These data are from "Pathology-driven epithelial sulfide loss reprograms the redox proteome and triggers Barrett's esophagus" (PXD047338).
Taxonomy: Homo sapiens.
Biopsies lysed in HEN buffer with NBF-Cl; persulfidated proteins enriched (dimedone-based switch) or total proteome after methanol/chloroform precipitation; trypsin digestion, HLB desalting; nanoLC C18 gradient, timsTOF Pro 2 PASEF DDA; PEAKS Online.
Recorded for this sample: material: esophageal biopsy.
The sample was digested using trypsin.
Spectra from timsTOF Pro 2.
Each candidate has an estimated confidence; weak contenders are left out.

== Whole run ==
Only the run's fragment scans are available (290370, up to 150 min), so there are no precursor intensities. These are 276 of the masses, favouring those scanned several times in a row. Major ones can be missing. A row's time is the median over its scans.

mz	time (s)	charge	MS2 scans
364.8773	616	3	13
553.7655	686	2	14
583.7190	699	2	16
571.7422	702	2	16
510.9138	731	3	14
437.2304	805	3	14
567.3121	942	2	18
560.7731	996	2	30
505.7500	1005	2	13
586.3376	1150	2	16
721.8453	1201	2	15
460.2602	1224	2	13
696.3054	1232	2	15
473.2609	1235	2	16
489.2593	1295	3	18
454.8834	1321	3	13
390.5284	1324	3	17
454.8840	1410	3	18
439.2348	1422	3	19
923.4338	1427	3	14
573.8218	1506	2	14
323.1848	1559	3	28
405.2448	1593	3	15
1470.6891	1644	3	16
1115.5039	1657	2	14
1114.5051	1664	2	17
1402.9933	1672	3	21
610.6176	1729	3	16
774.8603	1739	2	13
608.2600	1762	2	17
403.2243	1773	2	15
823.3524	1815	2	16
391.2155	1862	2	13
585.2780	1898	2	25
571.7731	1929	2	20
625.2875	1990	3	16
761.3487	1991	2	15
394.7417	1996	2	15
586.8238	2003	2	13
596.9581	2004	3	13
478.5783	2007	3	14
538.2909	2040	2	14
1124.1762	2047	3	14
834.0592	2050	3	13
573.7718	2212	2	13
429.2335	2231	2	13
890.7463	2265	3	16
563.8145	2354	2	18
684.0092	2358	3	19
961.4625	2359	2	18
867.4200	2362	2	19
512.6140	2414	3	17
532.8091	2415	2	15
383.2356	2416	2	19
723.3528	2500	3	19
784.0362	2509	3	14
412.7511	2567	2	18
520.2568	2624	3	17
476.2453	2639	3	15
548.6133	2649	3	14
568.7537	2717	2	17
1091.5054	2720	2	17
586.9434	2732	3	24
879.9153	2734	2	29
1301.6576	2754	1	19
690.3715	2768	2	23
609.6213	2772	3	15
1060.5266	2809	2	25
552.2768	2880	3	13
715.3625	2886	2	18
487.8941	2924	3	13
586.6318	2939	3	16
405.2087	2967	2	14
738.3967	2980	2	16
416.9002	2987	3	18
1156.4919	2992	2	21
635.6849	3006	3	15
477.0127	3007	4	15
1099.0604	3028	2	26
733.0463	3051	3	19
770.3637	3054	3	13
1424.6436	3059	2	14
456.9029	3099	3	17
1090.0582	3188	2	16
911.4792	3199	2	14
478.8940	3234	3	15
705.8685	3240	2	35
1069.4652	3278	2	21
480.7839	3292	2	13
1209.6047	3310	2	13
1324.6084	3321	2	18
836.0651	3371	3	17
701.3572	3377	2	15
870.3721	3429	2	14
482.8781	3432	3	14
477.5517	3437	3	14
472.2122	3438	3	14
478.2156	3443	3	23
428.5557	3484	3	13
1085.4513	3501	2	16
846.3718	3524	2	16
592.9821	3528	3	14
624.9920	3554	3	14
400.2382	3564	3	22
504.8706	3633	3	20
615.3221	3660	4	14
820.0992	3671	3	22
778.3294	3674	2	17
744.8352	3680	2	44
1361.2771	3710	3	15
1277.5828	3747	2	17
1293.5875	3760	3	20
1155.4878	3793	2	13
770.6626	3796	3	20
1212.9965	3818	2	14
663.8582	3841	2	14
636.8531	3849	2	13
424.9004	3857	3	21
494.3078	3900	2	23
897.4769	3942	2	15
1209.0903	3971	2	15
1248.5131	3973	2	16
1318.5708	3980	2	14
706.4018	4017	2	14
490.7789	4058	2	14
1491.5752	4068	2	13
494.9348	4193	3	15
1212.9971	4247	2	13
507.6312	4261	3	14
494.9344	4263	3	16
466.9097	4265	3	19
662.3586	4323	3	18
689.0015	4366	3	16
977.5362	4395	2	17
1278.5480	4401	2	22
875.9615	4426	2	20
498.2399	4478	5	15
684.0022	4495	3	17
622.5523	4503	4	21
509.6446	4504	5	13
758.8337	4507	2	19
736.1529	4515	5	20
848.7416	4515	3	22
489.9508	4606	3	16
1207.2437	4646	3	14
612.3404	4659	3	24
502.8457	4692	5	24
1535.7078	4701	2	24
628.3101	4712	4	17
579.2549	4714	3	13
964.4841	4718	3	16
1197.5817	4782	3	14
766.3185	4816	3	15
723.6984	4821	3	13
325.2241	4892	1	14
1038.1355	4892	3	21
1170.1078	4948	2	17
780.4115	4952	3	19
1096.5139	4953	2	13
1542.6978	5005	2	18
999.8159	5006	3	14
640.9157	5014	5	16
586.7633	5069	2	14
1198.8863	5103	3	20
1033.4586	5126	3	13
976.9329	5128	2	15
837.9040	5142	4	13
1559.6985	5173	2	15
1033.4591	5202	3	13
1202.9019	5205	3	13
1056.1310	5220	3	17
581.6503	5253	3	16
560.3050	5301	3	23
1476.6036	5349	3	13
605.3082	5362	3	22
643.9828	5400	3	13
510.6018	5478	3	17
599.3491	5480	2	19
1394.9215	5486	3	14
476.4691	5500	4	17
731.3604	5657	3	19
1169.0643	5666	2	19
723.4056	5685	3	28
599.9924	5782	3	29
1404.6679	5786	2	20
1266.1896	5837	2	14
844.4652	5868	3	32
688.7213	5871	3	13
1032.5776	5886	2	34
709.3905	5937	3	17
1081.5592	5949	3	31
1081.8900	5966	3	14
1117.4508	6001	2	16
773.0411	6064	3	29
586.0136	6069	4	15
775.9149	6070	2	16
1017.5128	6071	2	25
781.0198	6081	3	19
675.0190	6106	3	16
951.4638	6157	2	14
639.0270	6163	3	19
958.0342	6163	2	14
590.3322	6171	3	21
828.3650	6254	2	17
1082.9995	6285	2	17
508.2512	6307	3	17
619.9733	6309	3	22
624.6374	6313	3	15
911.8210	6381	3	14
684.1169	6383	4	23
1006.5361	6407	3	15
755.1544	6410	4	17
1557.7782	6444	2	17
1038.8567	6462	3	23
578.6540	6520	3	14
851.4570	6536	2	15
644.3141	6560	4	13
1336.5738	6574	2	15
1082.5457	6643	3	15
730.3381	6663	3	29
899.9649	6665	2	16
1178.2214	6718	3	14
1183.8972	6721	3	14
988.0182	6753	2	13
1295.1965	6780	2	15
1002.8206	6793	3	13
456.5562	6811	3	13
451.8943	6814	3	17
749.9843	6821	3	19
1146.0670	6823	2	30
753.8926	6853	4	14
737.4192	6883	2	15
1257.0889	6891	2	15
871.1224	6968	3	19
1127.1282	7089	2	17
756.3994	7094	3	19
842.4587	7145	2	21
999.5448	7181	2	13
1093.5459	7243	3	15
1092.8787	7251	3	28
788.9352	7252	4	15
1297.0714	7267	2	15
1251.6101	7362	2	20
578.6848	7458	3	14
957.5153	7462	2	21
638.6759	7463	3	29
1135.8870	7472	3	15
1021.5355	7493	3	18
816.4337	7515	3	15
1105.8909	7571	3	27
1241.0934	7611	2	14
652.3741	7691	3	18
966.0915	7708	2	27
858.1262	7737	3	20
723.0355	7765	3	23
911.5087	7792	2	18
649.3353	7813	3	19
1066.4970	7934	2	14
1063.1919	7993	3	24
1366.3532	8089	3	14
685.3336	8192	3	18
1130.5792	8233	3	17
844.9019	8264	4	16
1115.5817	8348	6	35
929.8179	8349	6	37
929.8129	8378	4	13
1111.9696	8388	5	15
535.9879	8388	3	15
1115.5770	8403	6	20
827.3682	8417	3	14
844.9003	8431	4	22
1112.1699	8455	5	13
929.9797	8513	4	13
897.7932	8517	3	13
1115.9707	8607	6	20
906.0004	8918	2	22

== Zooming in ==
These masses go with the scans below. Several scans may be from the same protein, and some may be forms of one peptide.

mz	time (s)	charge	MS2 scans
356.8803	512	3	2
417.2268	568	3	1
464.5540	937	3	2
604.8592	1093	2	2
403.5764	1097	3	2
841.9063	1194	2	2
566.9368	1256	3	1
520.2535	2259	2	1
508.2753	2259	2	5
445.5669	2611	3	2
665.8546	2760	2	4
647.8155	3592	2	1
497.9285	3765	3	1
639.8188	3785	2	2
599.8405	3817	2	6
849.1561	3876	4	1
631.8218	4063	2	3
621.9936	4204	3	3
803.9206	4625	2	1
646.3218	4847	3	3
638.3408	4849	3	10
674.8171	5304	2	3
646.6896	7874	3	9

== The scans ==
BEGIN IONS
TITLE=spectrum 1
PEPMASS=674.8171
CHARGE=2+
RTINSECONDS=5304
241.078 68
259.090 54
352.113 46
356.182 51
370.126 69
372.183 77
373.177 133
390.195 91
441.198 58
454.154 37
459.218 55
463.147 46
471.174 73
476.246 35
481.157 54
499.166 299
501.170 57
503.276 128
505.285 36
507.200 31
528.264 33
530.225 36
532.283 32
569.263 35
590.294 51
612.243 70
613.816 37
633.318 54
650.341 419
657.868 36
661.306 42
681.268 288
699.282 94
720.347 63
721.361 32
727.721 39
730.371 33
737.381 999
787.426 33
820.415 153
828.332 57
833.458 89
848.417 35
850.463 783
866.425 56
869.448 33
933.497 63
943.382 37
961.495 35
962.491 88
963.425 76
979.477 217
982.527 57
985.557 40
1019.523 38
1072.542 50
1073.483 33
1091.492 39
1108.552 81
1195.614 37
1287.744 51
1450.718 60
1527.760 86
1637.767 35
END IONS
Leading candidate: [-17.0265]-QEEELSFLQDK, probability 99%
Annotation:
- y(6), 737.381
- y(7), 850.463
- y(5), 650.341
- b(4), 499.166
- b(6)-H2O, 681.268
- y(3)-NH3, 373.177
- y(4), 503.276
- b(6), 699.282
- y(3), 390.195
- y(8)-NH3, 962.491
- y(9), 1108.552
- y(3)-H2O, 372.183
- b(5), 612.243
- b(3), 370.126
- b(2), 241.078
- y(6)-NH3, 720.347
- b(7)-H2O, 828.332
- int EE, 259.090
- y(5)-NH3, 633.318
- b(4)-H2O, 481.157
- b(3)-H2O, 352.113
- int SFLQ, 476.246
- y(8)-H2O, 961.495

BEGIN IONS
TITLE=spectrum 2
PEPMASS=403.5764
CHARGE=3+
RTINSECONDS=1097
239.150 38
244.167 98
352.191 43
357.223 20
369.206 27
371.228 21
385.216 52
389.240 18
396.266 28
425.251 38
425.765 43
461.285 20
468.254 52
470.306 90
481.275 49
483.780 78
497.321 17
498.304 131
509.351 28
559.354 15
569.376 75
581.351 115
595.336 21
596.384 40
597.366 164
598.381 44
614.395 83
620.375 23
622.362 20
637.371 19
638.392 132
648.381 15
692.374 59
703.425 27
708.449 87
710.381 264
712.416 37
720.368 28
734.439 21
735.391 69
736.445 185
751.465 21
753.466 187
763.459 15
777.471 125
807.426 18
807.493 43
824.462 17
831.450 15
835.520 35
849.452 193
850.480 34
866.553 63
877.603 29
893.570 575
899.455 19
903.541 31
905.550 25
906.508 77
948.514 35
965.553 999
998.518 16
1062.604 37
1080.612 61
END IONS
Leading candidate: VREIVRPDPK, probability 99%
Annotation:
- b(8), 965.553
- b(6), 753.466
- b(6)-NH3, 736.445
- b(5), 597.366
- b(4), 498.304
- y(2), 244.167
- a(4), 470.306
- a(5), 569.376
- int VRPD, 468.254
- b(3), 385.216
- b(4)-NH3, 481.275
- b(7)++, 425.765
- b(2)-NH3, 239.150
- b(9), 1062.604
- b(8)-NH3, 948.514
- a(3), 357.223

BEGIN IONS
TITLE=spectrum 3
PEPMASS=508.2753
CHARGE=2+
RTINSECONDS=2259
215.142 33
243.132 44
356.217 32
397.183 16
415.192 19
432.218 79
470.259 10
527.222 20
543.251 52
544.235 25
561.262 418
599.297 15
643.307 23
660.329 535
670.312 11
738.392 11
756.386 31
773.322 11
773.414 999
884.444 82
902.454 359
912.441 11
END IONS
Leading candidate: LELVEQER, probability 99%
Annotation:
- y(6), 773.414
- y(5), 660.329
- y(4), 561.262
- y(7), 902.454
- y(7)-H2O, 884.444
- y(3), 432.218
- y(4)-H2O, 543.251
- b(2), 243.132
- b(3), 356.217
- y(6)-NH3, 756.386
- y(4)-NH3, 544.235
- y(5)-NH3, 643.307
- y(3)-NH3, 415.192
- int LVEQ, 470.259

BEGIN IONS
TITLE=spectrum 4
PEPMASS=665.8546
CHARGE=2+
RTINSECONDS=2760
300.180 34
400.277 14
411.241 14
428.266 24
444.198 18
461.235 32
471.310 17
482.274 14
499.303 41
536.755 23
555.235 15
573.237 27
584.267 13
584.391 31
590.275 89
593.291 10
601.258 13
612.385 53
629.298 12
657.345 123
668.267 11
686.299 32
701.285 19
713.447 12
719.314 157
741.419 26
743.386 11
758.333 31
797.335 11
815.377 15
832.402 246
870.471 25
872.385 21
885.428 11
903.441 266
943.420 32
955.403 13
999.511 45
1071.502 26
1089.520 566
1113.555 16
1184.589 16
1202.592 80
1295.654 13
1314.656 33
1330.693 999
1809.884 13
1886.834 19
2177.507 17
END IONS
Leading candidate: KIWALEEENAK, probability 99%
Annotation:
- prec, 1330.693
- y(9), 1089.520
- y(8), 903.441
- y(7), 832.402
- y(6), 719.314
- prec-NH3++, 657.345
- y(5), 590.275
- y(10), 1202.592
- b(5), 612.385
- b(8), 999.511
- b(4), 499.303
- y(4), 461.235
- a(5), 584.391
- b(6), 741.419
- y(9)-H2O, 1071.502
- b(7), 870.471
- b(3), 428.266
- y(9)-NH3++, 536.755
- a(4), 471.310
- b(10), 1184.589
- b(9), 1113.555
- y(7)-NH3, 815.377
- b(3)-NH3, 411.241
- b(4)-NH3, 482.274
- y(8)-H2O, 885.428
- y(10)-NH3++, 593.291

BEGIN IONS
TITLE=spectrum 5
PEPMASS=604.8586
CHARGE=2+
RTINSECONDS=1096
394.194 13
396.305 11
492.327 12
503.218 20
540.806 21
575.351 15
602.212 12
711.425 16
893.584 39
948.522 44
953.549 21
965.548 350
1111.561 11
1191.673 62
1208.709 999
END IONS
Leading candidate: VREIVRPDPK, probability 90%
Annotation:
- prec, 1208.709
- b(8), 965.548
- b(8)-NH3, 948.522
- y(8), 953.549
- y(6), 711.425

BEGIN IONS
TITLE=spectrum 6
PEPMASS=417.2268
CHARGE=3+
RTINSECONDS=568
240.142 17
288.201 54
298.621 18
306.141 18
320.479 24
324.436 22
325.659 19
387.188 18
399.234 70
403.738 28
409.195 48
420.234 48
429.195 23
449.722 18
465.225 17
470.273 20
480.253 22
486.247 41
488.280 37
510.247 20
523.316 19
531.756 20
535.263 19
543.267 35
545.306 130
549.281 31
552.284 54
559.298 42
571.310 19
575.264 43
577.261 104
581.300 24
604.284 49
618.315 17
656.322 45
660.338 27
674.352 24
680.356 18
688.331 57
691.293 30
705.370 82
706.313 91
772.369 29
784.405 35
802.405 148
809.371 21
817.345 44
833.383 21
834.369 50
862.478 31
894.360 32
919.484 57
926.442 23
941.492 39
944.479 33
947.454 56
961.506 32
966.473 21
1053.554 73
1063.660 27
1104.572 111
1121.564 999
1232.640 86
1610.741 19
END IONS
Leading candidate: KYRGAEEQLR, probability 99%
Annotation:
- y(9), 1121.564
- y(7), 802.405
- y(4), 545.306
- b(6), 705.370
- y(3)-NH3, 399.234
- b(6)-NH3, 688.331
- y(2), 288.201
- y(9)-H2O++, 552.284
- b(7)-NH3++, 409.195
- b(5)-NH3, 559.298
- y(8)-NH3, 941.492
- y(7)-H2O, 784.405
- y(5), 674.352

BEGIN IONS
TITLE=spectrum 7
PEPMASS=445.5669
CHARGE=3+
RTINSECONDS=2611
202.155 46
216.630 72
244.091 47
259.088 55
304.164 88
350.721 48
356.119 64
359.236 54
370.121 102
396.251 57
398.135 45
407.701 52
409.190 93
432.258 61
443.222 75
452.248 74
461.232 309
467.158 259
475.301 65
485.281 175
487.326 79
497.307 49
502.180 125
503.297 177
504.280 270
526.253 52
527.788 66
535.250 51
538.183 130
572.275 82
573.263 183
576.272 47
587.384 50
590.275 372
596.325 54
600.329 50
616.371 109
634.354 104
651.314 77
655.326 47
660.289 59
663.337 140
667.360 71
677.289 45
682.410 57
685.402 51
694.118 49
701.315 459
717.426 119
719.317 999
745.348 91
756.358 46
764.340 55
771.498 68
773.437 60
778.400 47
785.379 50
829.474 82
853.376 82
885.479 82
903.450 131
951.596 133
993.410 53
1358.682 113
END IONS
Against scan 4, this peptide measures about 3.98 Da heavier. The peaks in common include scan 4's y(4), y(5), y(6) and y(8). Shifted by that mass: scan 4's b(3) to 432.258, b(4) to 503.297, b(5) to 616.371.
Leading candidate: KIW[+3.9949]ALEEENAK, probability 65%
Annotation:
- y(6), 719.317
- y(6)-H2O, 701.315
- y(5), 590.275
- y(4), 461.232
- b(4), 503.297
- b(4)-H2O, 485.281
- y(8), 903.450
- b(5), 616.371
- int IW[+3.9949], 304.164
- y(5)-H2O, 572.275
- y(4)-H2O, 443.222
- b(3)++, 216.630
- a(4), 475.301
- b(3), 432.258
- y(7)-H2O++, 407.701
- int EN, 244.091

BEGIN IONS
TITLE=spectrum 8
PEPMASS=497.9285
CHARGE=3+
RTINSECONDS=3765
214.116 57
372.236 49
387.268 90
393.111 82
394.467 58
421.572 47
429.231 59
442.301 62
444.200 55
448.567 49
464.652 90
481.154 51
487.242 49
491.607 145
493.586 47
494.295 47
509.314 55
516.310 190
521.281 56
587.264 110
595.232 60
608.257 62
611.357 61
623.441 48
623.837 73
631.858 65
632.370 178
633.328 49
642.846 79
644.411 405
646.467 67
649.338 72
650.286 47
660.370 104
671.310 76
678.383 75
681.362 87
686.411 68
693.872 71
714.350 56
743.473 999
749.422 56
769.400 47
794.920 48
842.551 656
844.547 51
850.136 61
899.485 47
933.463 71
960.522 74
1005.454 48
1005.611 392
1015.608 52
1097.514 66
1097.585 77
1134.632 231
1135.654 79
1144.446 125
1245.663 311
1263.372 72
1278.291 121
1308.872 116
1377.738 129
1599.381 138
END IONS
Leading candidate: DGGQEYVVKEVLR, probability 99%
Annotation:
- y(6), 743.473
- y(7), 842.551
- y(5), 644.411
- y(8), 1005.611
- y(10)-NH3, 1245.663
- y(9), 1134.632
- y(4), 516.310
- y(11)++, 660.370
- y(3), 387.268
- y(10)++, 631.858
- y(6)++, 372.236
- y(8)-H2O++, 494.295
- y(10)+++, 421.572

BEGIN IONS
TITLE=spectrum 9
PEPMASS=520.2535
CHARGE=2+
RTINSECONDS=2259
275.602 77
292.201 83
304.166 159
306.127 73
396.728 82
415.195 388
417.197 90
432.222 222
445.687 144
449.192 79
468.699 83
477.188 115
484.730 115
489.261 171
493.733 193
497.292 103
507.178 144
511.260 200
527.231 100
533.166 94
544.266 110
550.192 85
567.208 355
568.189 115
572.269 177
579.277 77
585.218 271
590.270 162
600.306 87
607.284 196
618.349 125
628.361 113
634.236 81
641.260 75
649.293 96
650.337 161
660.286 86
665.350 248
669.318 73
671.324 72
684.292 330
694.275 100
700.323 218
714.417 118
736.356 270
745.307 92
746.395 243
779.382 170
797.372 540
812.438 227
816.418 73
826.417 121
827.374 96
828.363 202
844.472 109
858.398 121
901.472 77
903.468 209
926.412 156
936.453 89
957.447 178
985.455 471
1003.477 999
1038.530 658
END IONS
Against scan 3, this peptide measures about 23.96 Da heavier. Recurring here: that scan's y(3). Shifted by that mass: that scan's y(4) to 585.218, y(5) to 684.292, y(6) to 797.372, y(7) to 926.412.
Leading candidate: LELVEQER plus an aluminium ion in place of three protons (+23.958 Da), site not determined, probability 90%
Annotation:
- y(6), 797.372
- y(3)-NH3, 415.195
- y(4)-H2O, 567.208
- y(5), 684.292
- y(4), 585.218
- b(6), 736.356
- y(3), 432.222
- b(5)-H2O, 590.270
- y(2), 304.166
- y(7), 926.412
- y(4)-NH3, 568.189

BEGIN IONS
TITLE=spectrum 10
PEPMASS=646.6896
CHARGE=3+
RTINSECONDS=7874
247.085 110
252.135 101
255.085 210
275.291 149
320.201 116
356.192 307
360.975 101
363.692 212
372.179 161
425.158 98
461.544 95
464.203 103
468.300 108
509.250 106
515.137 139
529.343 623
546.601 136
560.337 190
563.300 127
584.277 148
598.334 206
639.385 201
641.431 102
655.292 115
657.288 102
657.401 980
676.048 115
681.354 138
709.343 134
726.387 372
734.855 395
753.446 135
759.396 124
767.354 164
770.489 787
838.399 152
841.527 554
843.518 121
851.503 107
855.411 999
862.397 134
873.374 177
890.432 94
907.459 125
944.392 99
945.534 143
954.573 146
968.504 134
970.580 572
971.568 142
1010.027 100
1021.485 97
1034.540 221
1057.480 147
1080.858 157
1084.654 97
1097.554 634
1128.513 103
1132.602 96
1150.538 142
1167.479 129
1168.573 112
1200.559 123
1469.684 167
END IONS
Leading candidate: NQLLQEELEALQLQLR, probability 99%
Annotation:
- b(7), 855.411
- y(5), 657.401
- y(6), 770.489
- b(9), 1097.554
- y(4), 529.343
- y(8), 970.580
- y(7), 841.527
- b(6), 726.387
- b(3), 356.192
- y(10)-NH3++, 598.334
- int EEL, 372.179
- b(7)-NH3, 838.399
- b(6)-NH3, 709.343
- b(8), 968.504
- b(10), 1168.573

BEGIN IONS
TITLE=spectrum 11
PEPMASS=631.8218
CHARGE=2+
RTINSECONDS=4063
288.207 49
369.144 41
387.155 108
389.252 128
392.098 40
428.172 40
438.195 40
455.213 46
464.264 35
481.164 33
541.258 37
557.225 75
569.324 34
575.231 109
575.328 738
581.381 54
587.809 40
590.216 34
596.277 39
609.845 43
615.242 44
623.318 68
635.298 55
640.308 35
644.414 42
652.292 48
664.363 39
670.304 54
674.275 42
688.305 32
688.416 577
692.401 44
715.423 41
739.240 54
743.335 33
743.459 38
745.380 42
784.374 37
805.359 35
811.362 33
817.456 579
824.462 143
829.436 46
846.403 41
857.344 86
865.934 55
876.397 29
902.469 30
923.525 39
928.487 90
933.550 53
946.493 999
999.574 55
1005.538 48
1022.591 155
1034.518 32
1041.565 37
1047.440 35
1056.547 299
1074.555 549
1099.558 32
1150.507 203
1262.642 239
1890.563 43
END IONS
Leading candidate: STQEEIWTLR, probability 99%
Annotation:
- y(7), 946.493
- y(4), 575.328
- y(6), 817.456
- y(5), 688.416
- y(8), 1074.555
- y(8)-H2O, 1056.547
- prec, 1262.642
- y(3), 389.252
- b(5), 575.231
- y(7)-H2O, 928.487
- b(5)-H2O, 557.225
- prec-NH3++, 623.318
- b(6)-H2O, 670.304
- y(2), 288.207
- b(4)-H2O, 428.172
- b(6), 688.305

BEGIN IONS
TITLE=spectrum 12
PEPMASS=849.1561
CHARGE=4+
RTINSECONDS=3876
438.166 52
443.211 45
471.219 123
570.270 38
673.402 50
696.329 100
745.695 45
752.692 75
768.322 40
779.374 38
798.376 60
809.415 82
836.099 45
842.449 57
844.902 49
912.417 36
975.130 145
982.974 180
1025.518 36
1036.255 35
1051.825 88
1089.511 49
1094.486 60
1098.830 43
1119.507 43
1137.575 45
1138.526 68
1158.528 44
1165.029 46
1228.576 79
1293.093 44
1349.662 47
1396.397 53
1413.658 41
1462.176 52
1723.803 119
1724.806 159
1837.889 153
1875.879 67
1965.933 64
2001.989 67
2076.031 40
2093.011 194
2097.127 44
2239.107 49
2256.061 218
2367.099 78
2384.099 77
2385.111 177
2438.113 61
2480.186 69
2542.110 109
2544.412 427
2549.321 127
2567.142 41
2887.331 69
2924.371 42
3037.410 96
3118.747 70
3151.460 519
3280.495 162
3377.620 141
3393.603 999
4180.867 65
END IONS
Leading candidate: LQNDPQLEAEYQQLQE[+14.0157]DHQRQDQLREK, probability 10% or LQNDPQLEAEYQQLQEDHQR[+14.0157]QDQLREK, probability 10% or LQNDPQLEAEYQQLQEDHQRQD[+14.0157]QLREK, probability 10% or LQNDPQLEAEYQQLQED[+14.0157]HQRQDQLREK, probability 10%
Same sequence; the site is what is uncertain.
Annotation, taking the likeliest candidate:
- prec, 3393.603
- y(17), 2256.061
- y(16), 2093.011
- y(15)++, 982.974
- y(18), 2385.111
- y(26), 3280.495
- y(13) iso1, 1724.806
- y(23)+++, 975.130
- b(4), 471.219
- y(13), 1723.803
- b(6), 696.329
- b(7), 809.415
- y(19)++, 1228.576
- y(18)-H2O, 2367.099
- y(17)+++, 752.692
- b(10), 1138.526
- y(19)-H2O, 2438.113
- y(12)++, 798.376
- y(23)++, 1462.176
- y(5), 673.402
- y(17)-NH3, 2239.107
- prec-NH3++++, 844.902
- y(21)++, 1349.662
- int LEAE, 443.211
- y(20)++, 1293.093
- y(22)++, 1413.658
- y(16)-NH3, 2076.031

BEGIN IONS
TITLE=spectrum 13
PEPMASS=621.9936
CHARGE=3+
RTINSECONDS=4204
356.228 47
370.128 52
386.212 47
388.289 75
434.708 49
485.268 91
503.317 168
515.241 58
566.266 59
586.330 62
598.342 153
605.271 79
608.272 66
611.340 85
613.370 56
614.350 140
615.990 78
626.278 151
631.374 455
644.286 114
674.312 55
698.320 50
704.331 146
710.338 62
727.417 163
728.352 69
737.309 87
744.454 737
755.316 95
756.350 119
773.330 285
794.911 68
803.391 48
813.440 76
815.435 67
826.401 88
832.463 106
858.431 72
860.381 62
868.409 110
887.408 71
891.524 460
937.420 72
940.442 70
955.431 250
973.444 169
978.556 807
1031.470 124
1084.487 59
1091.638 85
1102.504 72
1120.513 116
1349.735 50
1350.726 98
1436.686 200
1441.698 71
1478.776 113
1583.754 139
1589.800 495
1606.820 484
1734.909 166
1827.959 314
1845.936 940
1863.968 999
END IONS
Leading candidate: EKQEEELSFLQDKLK, probability 99%
Annotation:
- prec, 1863.968
- y(8), 978.556
- y(6), 744.454
- y(13)-NH3, 1589.800
- y(13), 1606.820
- y(7), 891.524
- y(5), 631.374
- b(6), 773.330
- b(8)-H2O, 955.431
- b(8), 973.444
- y(4), 503.317
- y(14), 1734.909
- b(5)-H2O, 626.278
- y(5)-NH3, 614.350
- b(9), 1120.513
- b(5), 644.286
- y(12), 1478.776
- b(7)-H2O, 868.409
- b(6)-H2O, 755.316
- int LQDK, 485.268
- y(9), 1091.638
- prec-H2O+++, 615.990
- y(3), 388.289
- b(9)-H2O, 1102.504
- y(13)-H2O++, 794.911
- b(4), 515.241
- y(5)-H2O, 613.370
- y(11), 1349.735
- b(7)-H2O++, 434.708

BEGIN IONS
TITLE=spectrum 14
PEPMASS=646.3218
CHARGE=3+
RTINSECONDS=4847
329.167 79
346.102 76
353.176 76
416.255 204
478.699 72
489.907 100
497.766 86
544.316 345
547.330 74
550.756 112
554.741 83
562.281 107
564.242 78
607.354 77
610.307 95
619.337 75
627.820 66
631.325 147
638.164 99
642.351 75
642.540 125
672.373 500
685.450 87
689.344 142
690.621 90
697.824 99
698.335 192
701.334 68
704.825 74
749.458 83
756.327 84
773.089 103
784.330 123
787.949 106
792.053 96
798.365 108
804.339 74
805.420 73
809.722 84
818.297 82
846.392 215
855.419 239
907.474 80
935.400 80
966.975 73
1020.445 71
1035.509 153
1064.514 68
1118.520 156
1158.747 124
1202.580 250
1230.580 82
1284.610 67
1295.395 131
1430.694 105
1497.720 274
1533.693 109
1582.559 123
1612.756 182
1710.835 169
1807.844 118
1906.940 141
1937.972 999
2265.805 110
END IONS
Leading candidate: KVPDPVLEESFQQLQR with an aluminium ion in place of three protons (+23.958 Da); the site is not settled, probability 90%
Annotation:
- y(5), 672.373
- y(4), 544.316
- y(12), 1497.720
- y(14)++, 855.419
- y(14)-H2O++, 846.392
- y(3), 416.255
- y(13), 1612.756
- b(10), 1118.520
- y(8), 1035.509
- b(10)-H2O++, 550.756
- y(13)-NH3++, 798.365
- b(7), 749.458
- b(6)-NH3, 619.337

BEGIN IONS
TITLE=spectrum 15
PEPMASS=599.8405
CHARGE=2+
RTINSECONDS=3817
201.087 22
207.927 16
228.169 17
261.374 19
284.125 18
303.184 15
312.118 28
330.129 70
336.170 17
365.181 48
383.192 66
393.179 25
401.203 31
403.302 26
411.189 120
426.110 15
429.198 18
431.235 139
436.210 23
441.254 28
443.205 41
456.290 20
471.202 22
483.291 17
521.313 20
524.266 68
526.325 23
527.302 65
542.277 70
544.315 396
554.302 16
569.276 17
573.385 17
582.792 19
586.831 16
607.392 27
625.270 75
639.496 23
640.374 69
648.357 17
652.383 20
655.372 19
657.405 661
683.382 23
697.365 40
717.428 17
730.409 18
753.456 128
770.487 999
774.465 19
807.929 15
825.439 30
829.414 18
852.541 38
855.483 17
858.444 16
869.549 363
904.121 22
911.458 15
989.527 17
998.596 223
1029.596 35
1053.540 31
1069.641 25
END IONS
Leading candidate: EAEVLLLQQR, probability 99%
Annotation:
- y(6), 770.487
- y(5), 657.405
- y(4), 544.315
- y(7), 869.549
- y(8), 998.596
- y(3), 431.235
- y(6)-NH3, 753.456
- b(4)-H2O, 411.189
- b(5), 542.277
- b(3), 330.129
- y(5)-NH3, 640.374
- b(5)-H2O, 524.266
- y(7)-NH3, 852.541
- a(4), 401.203
- b(3)-H2O, 312.118
- y(9), 1069.641
- b(2), 201.087
- b(6), 655.372
- b(4), 429.198
- int LLQQ, 483.291

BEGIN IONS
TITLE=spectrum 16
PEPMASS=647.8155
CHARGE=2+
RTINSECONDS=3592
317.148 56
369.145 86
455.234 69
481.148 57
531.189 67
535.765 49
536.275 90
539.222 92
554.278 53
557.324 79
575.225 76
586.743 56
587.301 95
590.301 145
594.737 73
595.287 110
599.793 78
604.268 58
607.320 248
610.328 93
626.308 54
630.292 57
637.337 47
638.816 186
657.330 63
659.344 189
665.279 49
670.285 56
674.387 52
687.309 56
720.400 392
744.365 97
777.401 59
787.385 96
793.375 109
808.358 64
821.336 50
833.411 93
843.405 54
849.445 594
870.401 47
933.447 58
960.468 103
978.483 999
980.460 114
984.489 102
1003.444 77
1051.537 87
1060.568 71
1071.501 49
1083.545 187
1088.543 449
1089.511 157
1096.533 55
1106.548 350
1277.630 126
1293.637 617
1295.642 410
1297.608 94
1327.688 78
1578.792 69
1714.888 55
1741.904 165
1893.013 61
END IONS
Compared with scan 11, the neutral mass is about 31.99 Da heavier. The peaks in common include scan 11's b(5). Shifted by that mass: that scan's y(4) to 607.320, y(5) to 720.400, y(6) to 849.445, y(7) to 978.483, y(8) to 1106.548.
Leading candidate: STQEEIW[+31.9898]TLR, probability 85%
Annotation:
- y(7), 978.483
- y(6), 849.445
- y(8)-H2O, 1088.543
- y(5), 720.400
- y(8), 1106.548
- y(4), 607.320
- prec-H2O++, 638.816
- y(8)-NH3, 1089.511
- y(4)-NH3, 590.301
- y(9)-H2O++, 595.287
- y(7)-H2O, 960.468
- b(5), 575.225
- b(3), 317.148

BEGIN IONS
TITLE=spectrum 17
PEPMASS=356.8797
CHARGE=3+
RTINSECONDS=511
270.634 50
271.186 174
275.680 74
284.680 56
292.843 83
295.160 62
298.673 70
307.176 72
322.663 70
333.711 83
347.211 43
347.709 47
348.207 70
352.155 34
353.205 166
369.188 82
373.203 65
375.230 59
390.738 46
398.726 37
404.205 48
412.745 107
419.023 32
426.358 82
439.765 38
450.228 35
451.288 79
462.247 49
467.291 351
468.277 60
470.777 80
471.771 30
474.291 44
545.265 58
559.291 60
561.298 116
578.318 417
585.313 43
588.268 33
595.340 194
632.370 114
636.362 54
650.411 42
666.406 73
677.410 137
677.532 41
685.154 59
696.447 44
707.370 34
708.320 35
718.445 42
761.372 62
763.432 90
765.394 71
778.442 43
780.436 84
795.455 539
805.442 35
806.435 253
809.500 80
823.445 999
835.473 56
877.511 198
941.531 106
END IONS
Leading candidate: RRGPQVEVK, probability 95%
Annotation:
- b(7), 823.445
- a(7), 795.455
- b(5)-NH3, 578.318
- b(4), 467.291
- b(7)-NH3, 806.435
- b(5), 595.340
- b(3)-NH3, 353.205
- y(3), 375.230
- b(6)++, 347.709
- y(4), 474.291
- y(5)-NH3, 585.313
- b(7)-H2O, 805.442

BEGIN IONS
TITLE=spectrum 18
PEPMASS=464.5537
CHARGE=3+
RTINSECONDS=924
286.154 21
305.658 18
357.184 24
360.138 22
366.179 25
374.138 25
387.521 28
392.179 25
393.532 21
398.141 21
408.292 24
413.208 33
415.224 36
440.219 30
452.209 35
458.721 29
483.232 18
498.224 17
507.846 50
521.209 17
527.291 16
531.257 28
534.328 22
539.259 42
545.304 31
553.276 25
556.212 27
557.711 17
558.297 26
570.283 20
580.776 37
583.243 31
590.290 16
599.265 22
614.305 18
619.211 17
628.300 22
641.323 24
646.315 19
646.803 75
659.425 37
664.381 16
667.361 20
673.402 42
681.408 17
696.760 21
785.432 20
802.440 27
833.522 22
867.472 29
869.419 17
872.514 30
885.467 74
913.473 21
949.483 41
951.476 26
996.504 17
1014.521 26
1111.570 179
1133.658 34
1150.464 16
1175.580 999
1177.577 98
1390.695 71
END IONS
Leading candidate: TDPEM[+15.9949]EKELQR, probability 99%
Annotation:
- y(9), 1175.580
- y(5), 673.402
- y(7), 949.483
- y(4), 545.304
- y(8)-NH3++, 531.257
- y(6), 802.440
- y(8)-CH4SO, 1014.521
- int PEM[+15.9949], 374.138
- y(2)-NH3, 286.154
- y(4)-H2O, 527.291

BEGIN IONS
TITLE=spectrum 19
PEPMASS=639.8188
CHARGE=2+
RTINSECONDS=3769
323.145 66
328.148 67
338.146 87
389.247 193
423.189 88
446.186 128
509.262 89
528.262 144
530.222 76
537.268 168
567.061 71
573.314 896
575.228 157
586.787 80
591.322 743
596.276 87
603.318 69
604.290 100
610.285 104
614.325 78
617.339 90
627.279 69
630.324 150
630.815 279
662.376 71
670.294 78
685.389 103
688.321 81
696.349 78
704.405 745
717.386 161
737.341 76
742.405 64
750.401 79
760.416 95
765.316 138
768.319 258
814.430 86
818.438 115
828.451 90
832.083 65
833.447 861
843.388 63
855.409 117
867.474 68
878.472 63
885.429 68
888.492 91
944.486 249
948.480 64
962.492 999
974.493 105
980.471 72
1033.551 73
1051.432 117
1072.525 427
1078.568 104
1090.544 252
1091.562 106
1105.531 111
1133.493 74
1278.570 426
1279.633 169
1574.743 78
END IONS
Relative to scan 11, the neutral mass is about 15.99 Da heavier. The peaks in common include scan 11's b(5) and y(3). Shifted by that mass: that scan's y(4) to 591.322, y(5) to 704.405, y(6) to 833.447, y(7) to 962.492, y(8) to 1090.544.
Leading candidate: STQEEIW[+15.9949]TLR, probability 90%
Annotation:
- y(7), 962.492
- y(4)-H2O, 573.314
- y(6), 833.447
- y(5), 704.405
- y(4), 591.322
- prec-H2O++, 630.815
- y(8), 1090.544
- y(7)-H2O, 944.486
- y(3), 389.247
- y(8)-NH3++, 537.268
- b(5), 575.228
- b(4), 446.186

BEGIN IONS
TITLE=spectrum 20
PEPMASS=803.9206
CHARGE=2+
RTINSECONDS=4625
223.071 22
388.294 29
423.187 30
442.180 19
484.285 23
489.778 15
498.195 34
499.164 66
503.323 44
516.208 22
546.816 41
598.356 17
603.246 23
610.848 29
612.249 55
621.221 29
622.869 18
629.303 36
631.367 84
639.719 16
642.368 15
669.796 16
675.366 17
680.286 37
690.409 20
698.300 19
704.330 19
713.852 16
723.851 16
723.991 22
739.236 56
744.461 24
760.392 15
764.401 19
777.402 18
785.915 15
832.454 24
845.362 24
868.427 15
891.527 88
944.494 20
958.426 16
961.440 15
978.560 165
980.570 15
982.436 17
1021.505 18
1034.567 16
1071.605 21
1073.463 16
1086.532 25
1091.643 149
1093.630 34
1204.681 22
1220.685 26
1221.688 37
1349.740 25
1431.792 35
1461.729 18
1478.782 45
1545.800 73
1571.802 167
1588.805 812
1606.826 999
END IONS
Relative to scan 13, the neutral mass is about 257.13 Da lighter. Recurring here: scan 13's y(4), y(5), y(6), y(7), y(8), y(9), y(11) and y(12).
Leading candidate: QEEELSFLQDKLK, probability 99%
Annotation:
- prec, 1606.826
- y(8), 978.560
- y(9), 1091.643
- y(7), 891.527
- y(5), 631.367
- b(4)-NH3, 499.164
- b(5)-NH3, 612.249
- y(12), 1478.782
- y(4), 503.323
- y(10) iso1, 1221.688
- y(3), 388.294
- y(10)++, 610.848
- y(10), 1220.685
- y(11), 1349.740
- y(6), 744.461
- b(7)-H2O, 845.362
- b(6)-H2O, 698.300
- y(12)-NH3, 1461.729
- y(11)++, 675.366
- y(8)++, 489.778

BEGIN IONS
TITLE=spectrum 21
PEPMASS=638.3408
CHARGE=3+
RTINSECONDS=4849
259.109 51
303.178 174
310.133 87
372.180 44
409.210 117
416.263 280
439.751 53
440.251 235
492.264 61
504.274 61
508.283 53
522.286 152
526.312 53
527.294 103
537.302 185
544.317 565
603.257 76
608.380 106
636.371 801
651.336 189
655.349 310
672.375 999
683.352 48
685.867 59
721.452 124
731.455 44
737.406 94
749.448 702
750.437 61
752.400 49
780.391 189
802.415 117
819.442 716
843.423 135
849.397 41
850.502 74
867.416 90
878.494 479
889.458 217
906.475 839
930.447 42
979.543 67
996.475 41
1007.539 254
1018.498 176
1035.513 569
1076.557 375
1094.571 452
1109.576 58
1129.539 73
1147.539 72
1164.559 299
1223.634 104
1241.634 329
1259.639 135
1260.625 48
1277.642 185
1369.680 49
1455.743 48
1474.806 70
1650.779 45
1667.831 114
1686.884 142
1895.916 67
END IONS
Compared with scan 14, the neutral mass is about 23.94 Da lighter. Shared peaks include that scan's b(7), y(3), y(4), y(5) and y(8). Moved by the same mass: scan 14's b(10) to 1094.571.
Leading candidate: KVPDPVLEESFQQLQR, probability 99%
Annotation:
- y(5), 672.375
- y(7), 906.475
- b(6), 636.371
- y(6), 819.442
- b(7), 749.448
- y(8), 1035.513
- y(4), 544.317
- b(8), 878.494
- b(10), 1094.571
- b(10)-H2O, 1076.557
- b(11), 1241.634
- y(5)-NH3, 655.349
- y(9), 1164.559
- y(3), 416.263
- b(9), 1007.539
- b(4), 440.251
- y(7)-NH3, 889.458
- int PDPVLE, 651.336
- y(10), 1277.642
- b(5), 537.302
- y(8)-NH3, 1018.498
- y(2), 303.178
- int PDPVL, 522.286
- y(14)++, 843.423
- y(10)-H2O, 1259.639
- a(7), 721.452
- y(6)-NH3, 802.415
- y(14)-H2O, 1667.831
- b(11)-H2O, 1223.634
- y(4)-NH3, 527.294
- a(8), 850.502
- y(9)-NH3, 1147.539
- a(9), 979.543
- b(9)++, 504.274
- b(8)++, 439.751
- b(12), 1369.680
- y(10)-NH3, 1260.625
- y(12)-H2O, 1455.743

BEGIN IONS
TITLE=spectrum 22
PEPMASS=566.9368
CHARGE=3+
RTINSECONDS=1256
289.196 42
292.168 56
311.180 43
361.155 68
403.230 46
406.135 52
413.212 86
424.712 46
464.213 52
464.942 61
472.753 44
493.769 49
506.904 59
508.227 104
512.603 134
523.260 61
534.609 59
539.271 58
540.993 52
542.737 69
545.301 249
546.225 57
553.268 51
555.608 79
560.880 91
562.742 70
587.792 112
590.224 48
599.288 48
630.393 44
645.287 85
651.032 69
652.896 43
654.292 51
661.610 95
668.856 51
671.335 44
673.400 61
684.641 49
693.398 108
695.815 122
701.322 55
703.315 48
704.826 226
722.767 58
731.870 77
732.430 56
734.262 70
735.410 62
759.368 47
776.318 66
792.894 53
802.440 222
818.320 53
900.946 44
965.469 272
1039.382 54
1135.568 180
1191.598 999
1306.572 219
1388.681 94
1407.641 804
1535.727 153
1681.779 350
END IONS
Compared with scan 18, the neutral mass is about 307.15 Da heavier. The peaks in common include that scan's y(4), y(5) and y(6).
Leading candidate: YKTDPEM[+31.9898]EKELQR, probability 90%
Annotation:
- y(11), 1407.641
- y(7), 965.469
- y(4), 545.301
- y(6), 802.440
- y(10), 1306.572
- y(12), 1535.727
- y(11)-NH3++, 695.815
- y(10)-NH3++, 645.287
- y(5), 673.400
- b(2), 292.168
- y(12)-H2O++, 759.368

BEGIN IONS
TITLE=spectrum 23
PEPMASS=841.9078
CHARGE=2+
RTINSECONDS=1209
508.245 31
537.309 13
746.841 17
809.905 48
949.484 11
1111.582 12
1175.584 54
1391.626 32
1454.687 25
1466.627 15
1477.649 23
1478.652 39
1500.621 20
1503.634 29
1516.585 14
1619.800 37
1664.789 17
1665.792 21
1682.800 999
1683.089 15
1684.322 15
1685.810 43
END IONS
Leading candidate: YKTDPEM[+15.9949]EKELQR, probability 90%
Annotation:
- prec, 1682.800
- y(9), 1175.584
- prec-CH4SO++, 809.905
- y(11), 1391.626
- b(4), 508.245
- y(7), 949.484

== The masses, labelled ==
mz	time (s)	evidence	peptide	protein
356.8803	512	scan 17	RRGPQVEVK	PPL
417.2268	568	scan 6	KYRGAEEQLR	PPL
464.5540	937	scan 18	TDPEM[+15.9949]EKELQR	PPL
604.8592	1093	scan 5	VREIVRPDPK	PPL
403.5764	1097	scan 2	VREIVRPDPK	PPL
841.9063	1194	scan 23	YKTDPEM[+15.9949]EKELQR	PPL
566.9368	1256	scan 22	YKTDPEM[+31.9898]EKELQR	PPL
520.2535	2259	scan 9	LELVEQER with an aluminium ion in place of three protons (+23.958 Da) (unlocalised)	PPL
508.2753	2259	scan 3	LELVEQER	PPL
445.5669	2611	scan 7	KIW[+3.9949]ALEEENAK (uncertain)	PPL, if the peptide is right
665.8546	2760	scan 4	KIWALEEENAK	PPL
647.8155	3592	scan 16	STQEEIW[+31.9898]TLR	PPL
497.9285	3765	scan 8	DGGQEYVVKEVLR	PPL
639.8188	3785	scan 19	STQEEIW[+15.9949]TLR	PPL
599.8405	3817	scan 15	EAEVLLLQQR	PPL
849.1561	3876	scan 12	LQNDPQLEAEYQQLQE[+14.0157]DHQRQDQLREK (only a guess)	PPL, if the peptide is right
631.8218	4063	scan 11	STQEEIWTLR	PPL
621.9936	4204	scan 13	EKQEEELSFLQDKLK	PPL
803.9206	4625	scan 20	QEEELSFLQDKLK	PPL
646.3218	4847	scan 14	KVPDPVLEESFQQLQR with an aluminium ion in place of three protons (+23.958 Da) (unlocalised)	PPL
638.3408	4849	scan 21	KVPDPVLEESFQQLQR	PPL
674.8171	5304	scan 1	[-17.0265]-QEEELSFLQDK	PPL
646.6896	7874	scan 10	NQLLQEELEALQLQLR	PPL

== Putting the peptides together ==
- Scans 1, 2, 3, 4, 5, 6, 8, 9, 10, 11, 13, 14, 15, 16, 17, 18, 19, 20, 21, 22 and 23: 15 peptides of Periplakin (PPL, O60437). These scans cover residues 915-924, 940-955, 964-979, 987-999, 1028-1037, 1085-1099, 1157-1167, 1174-1183, 1193-1210, 1221-1229 and 1238-1250 of its 1756 residues. Scans 7 and 12 may belong here too.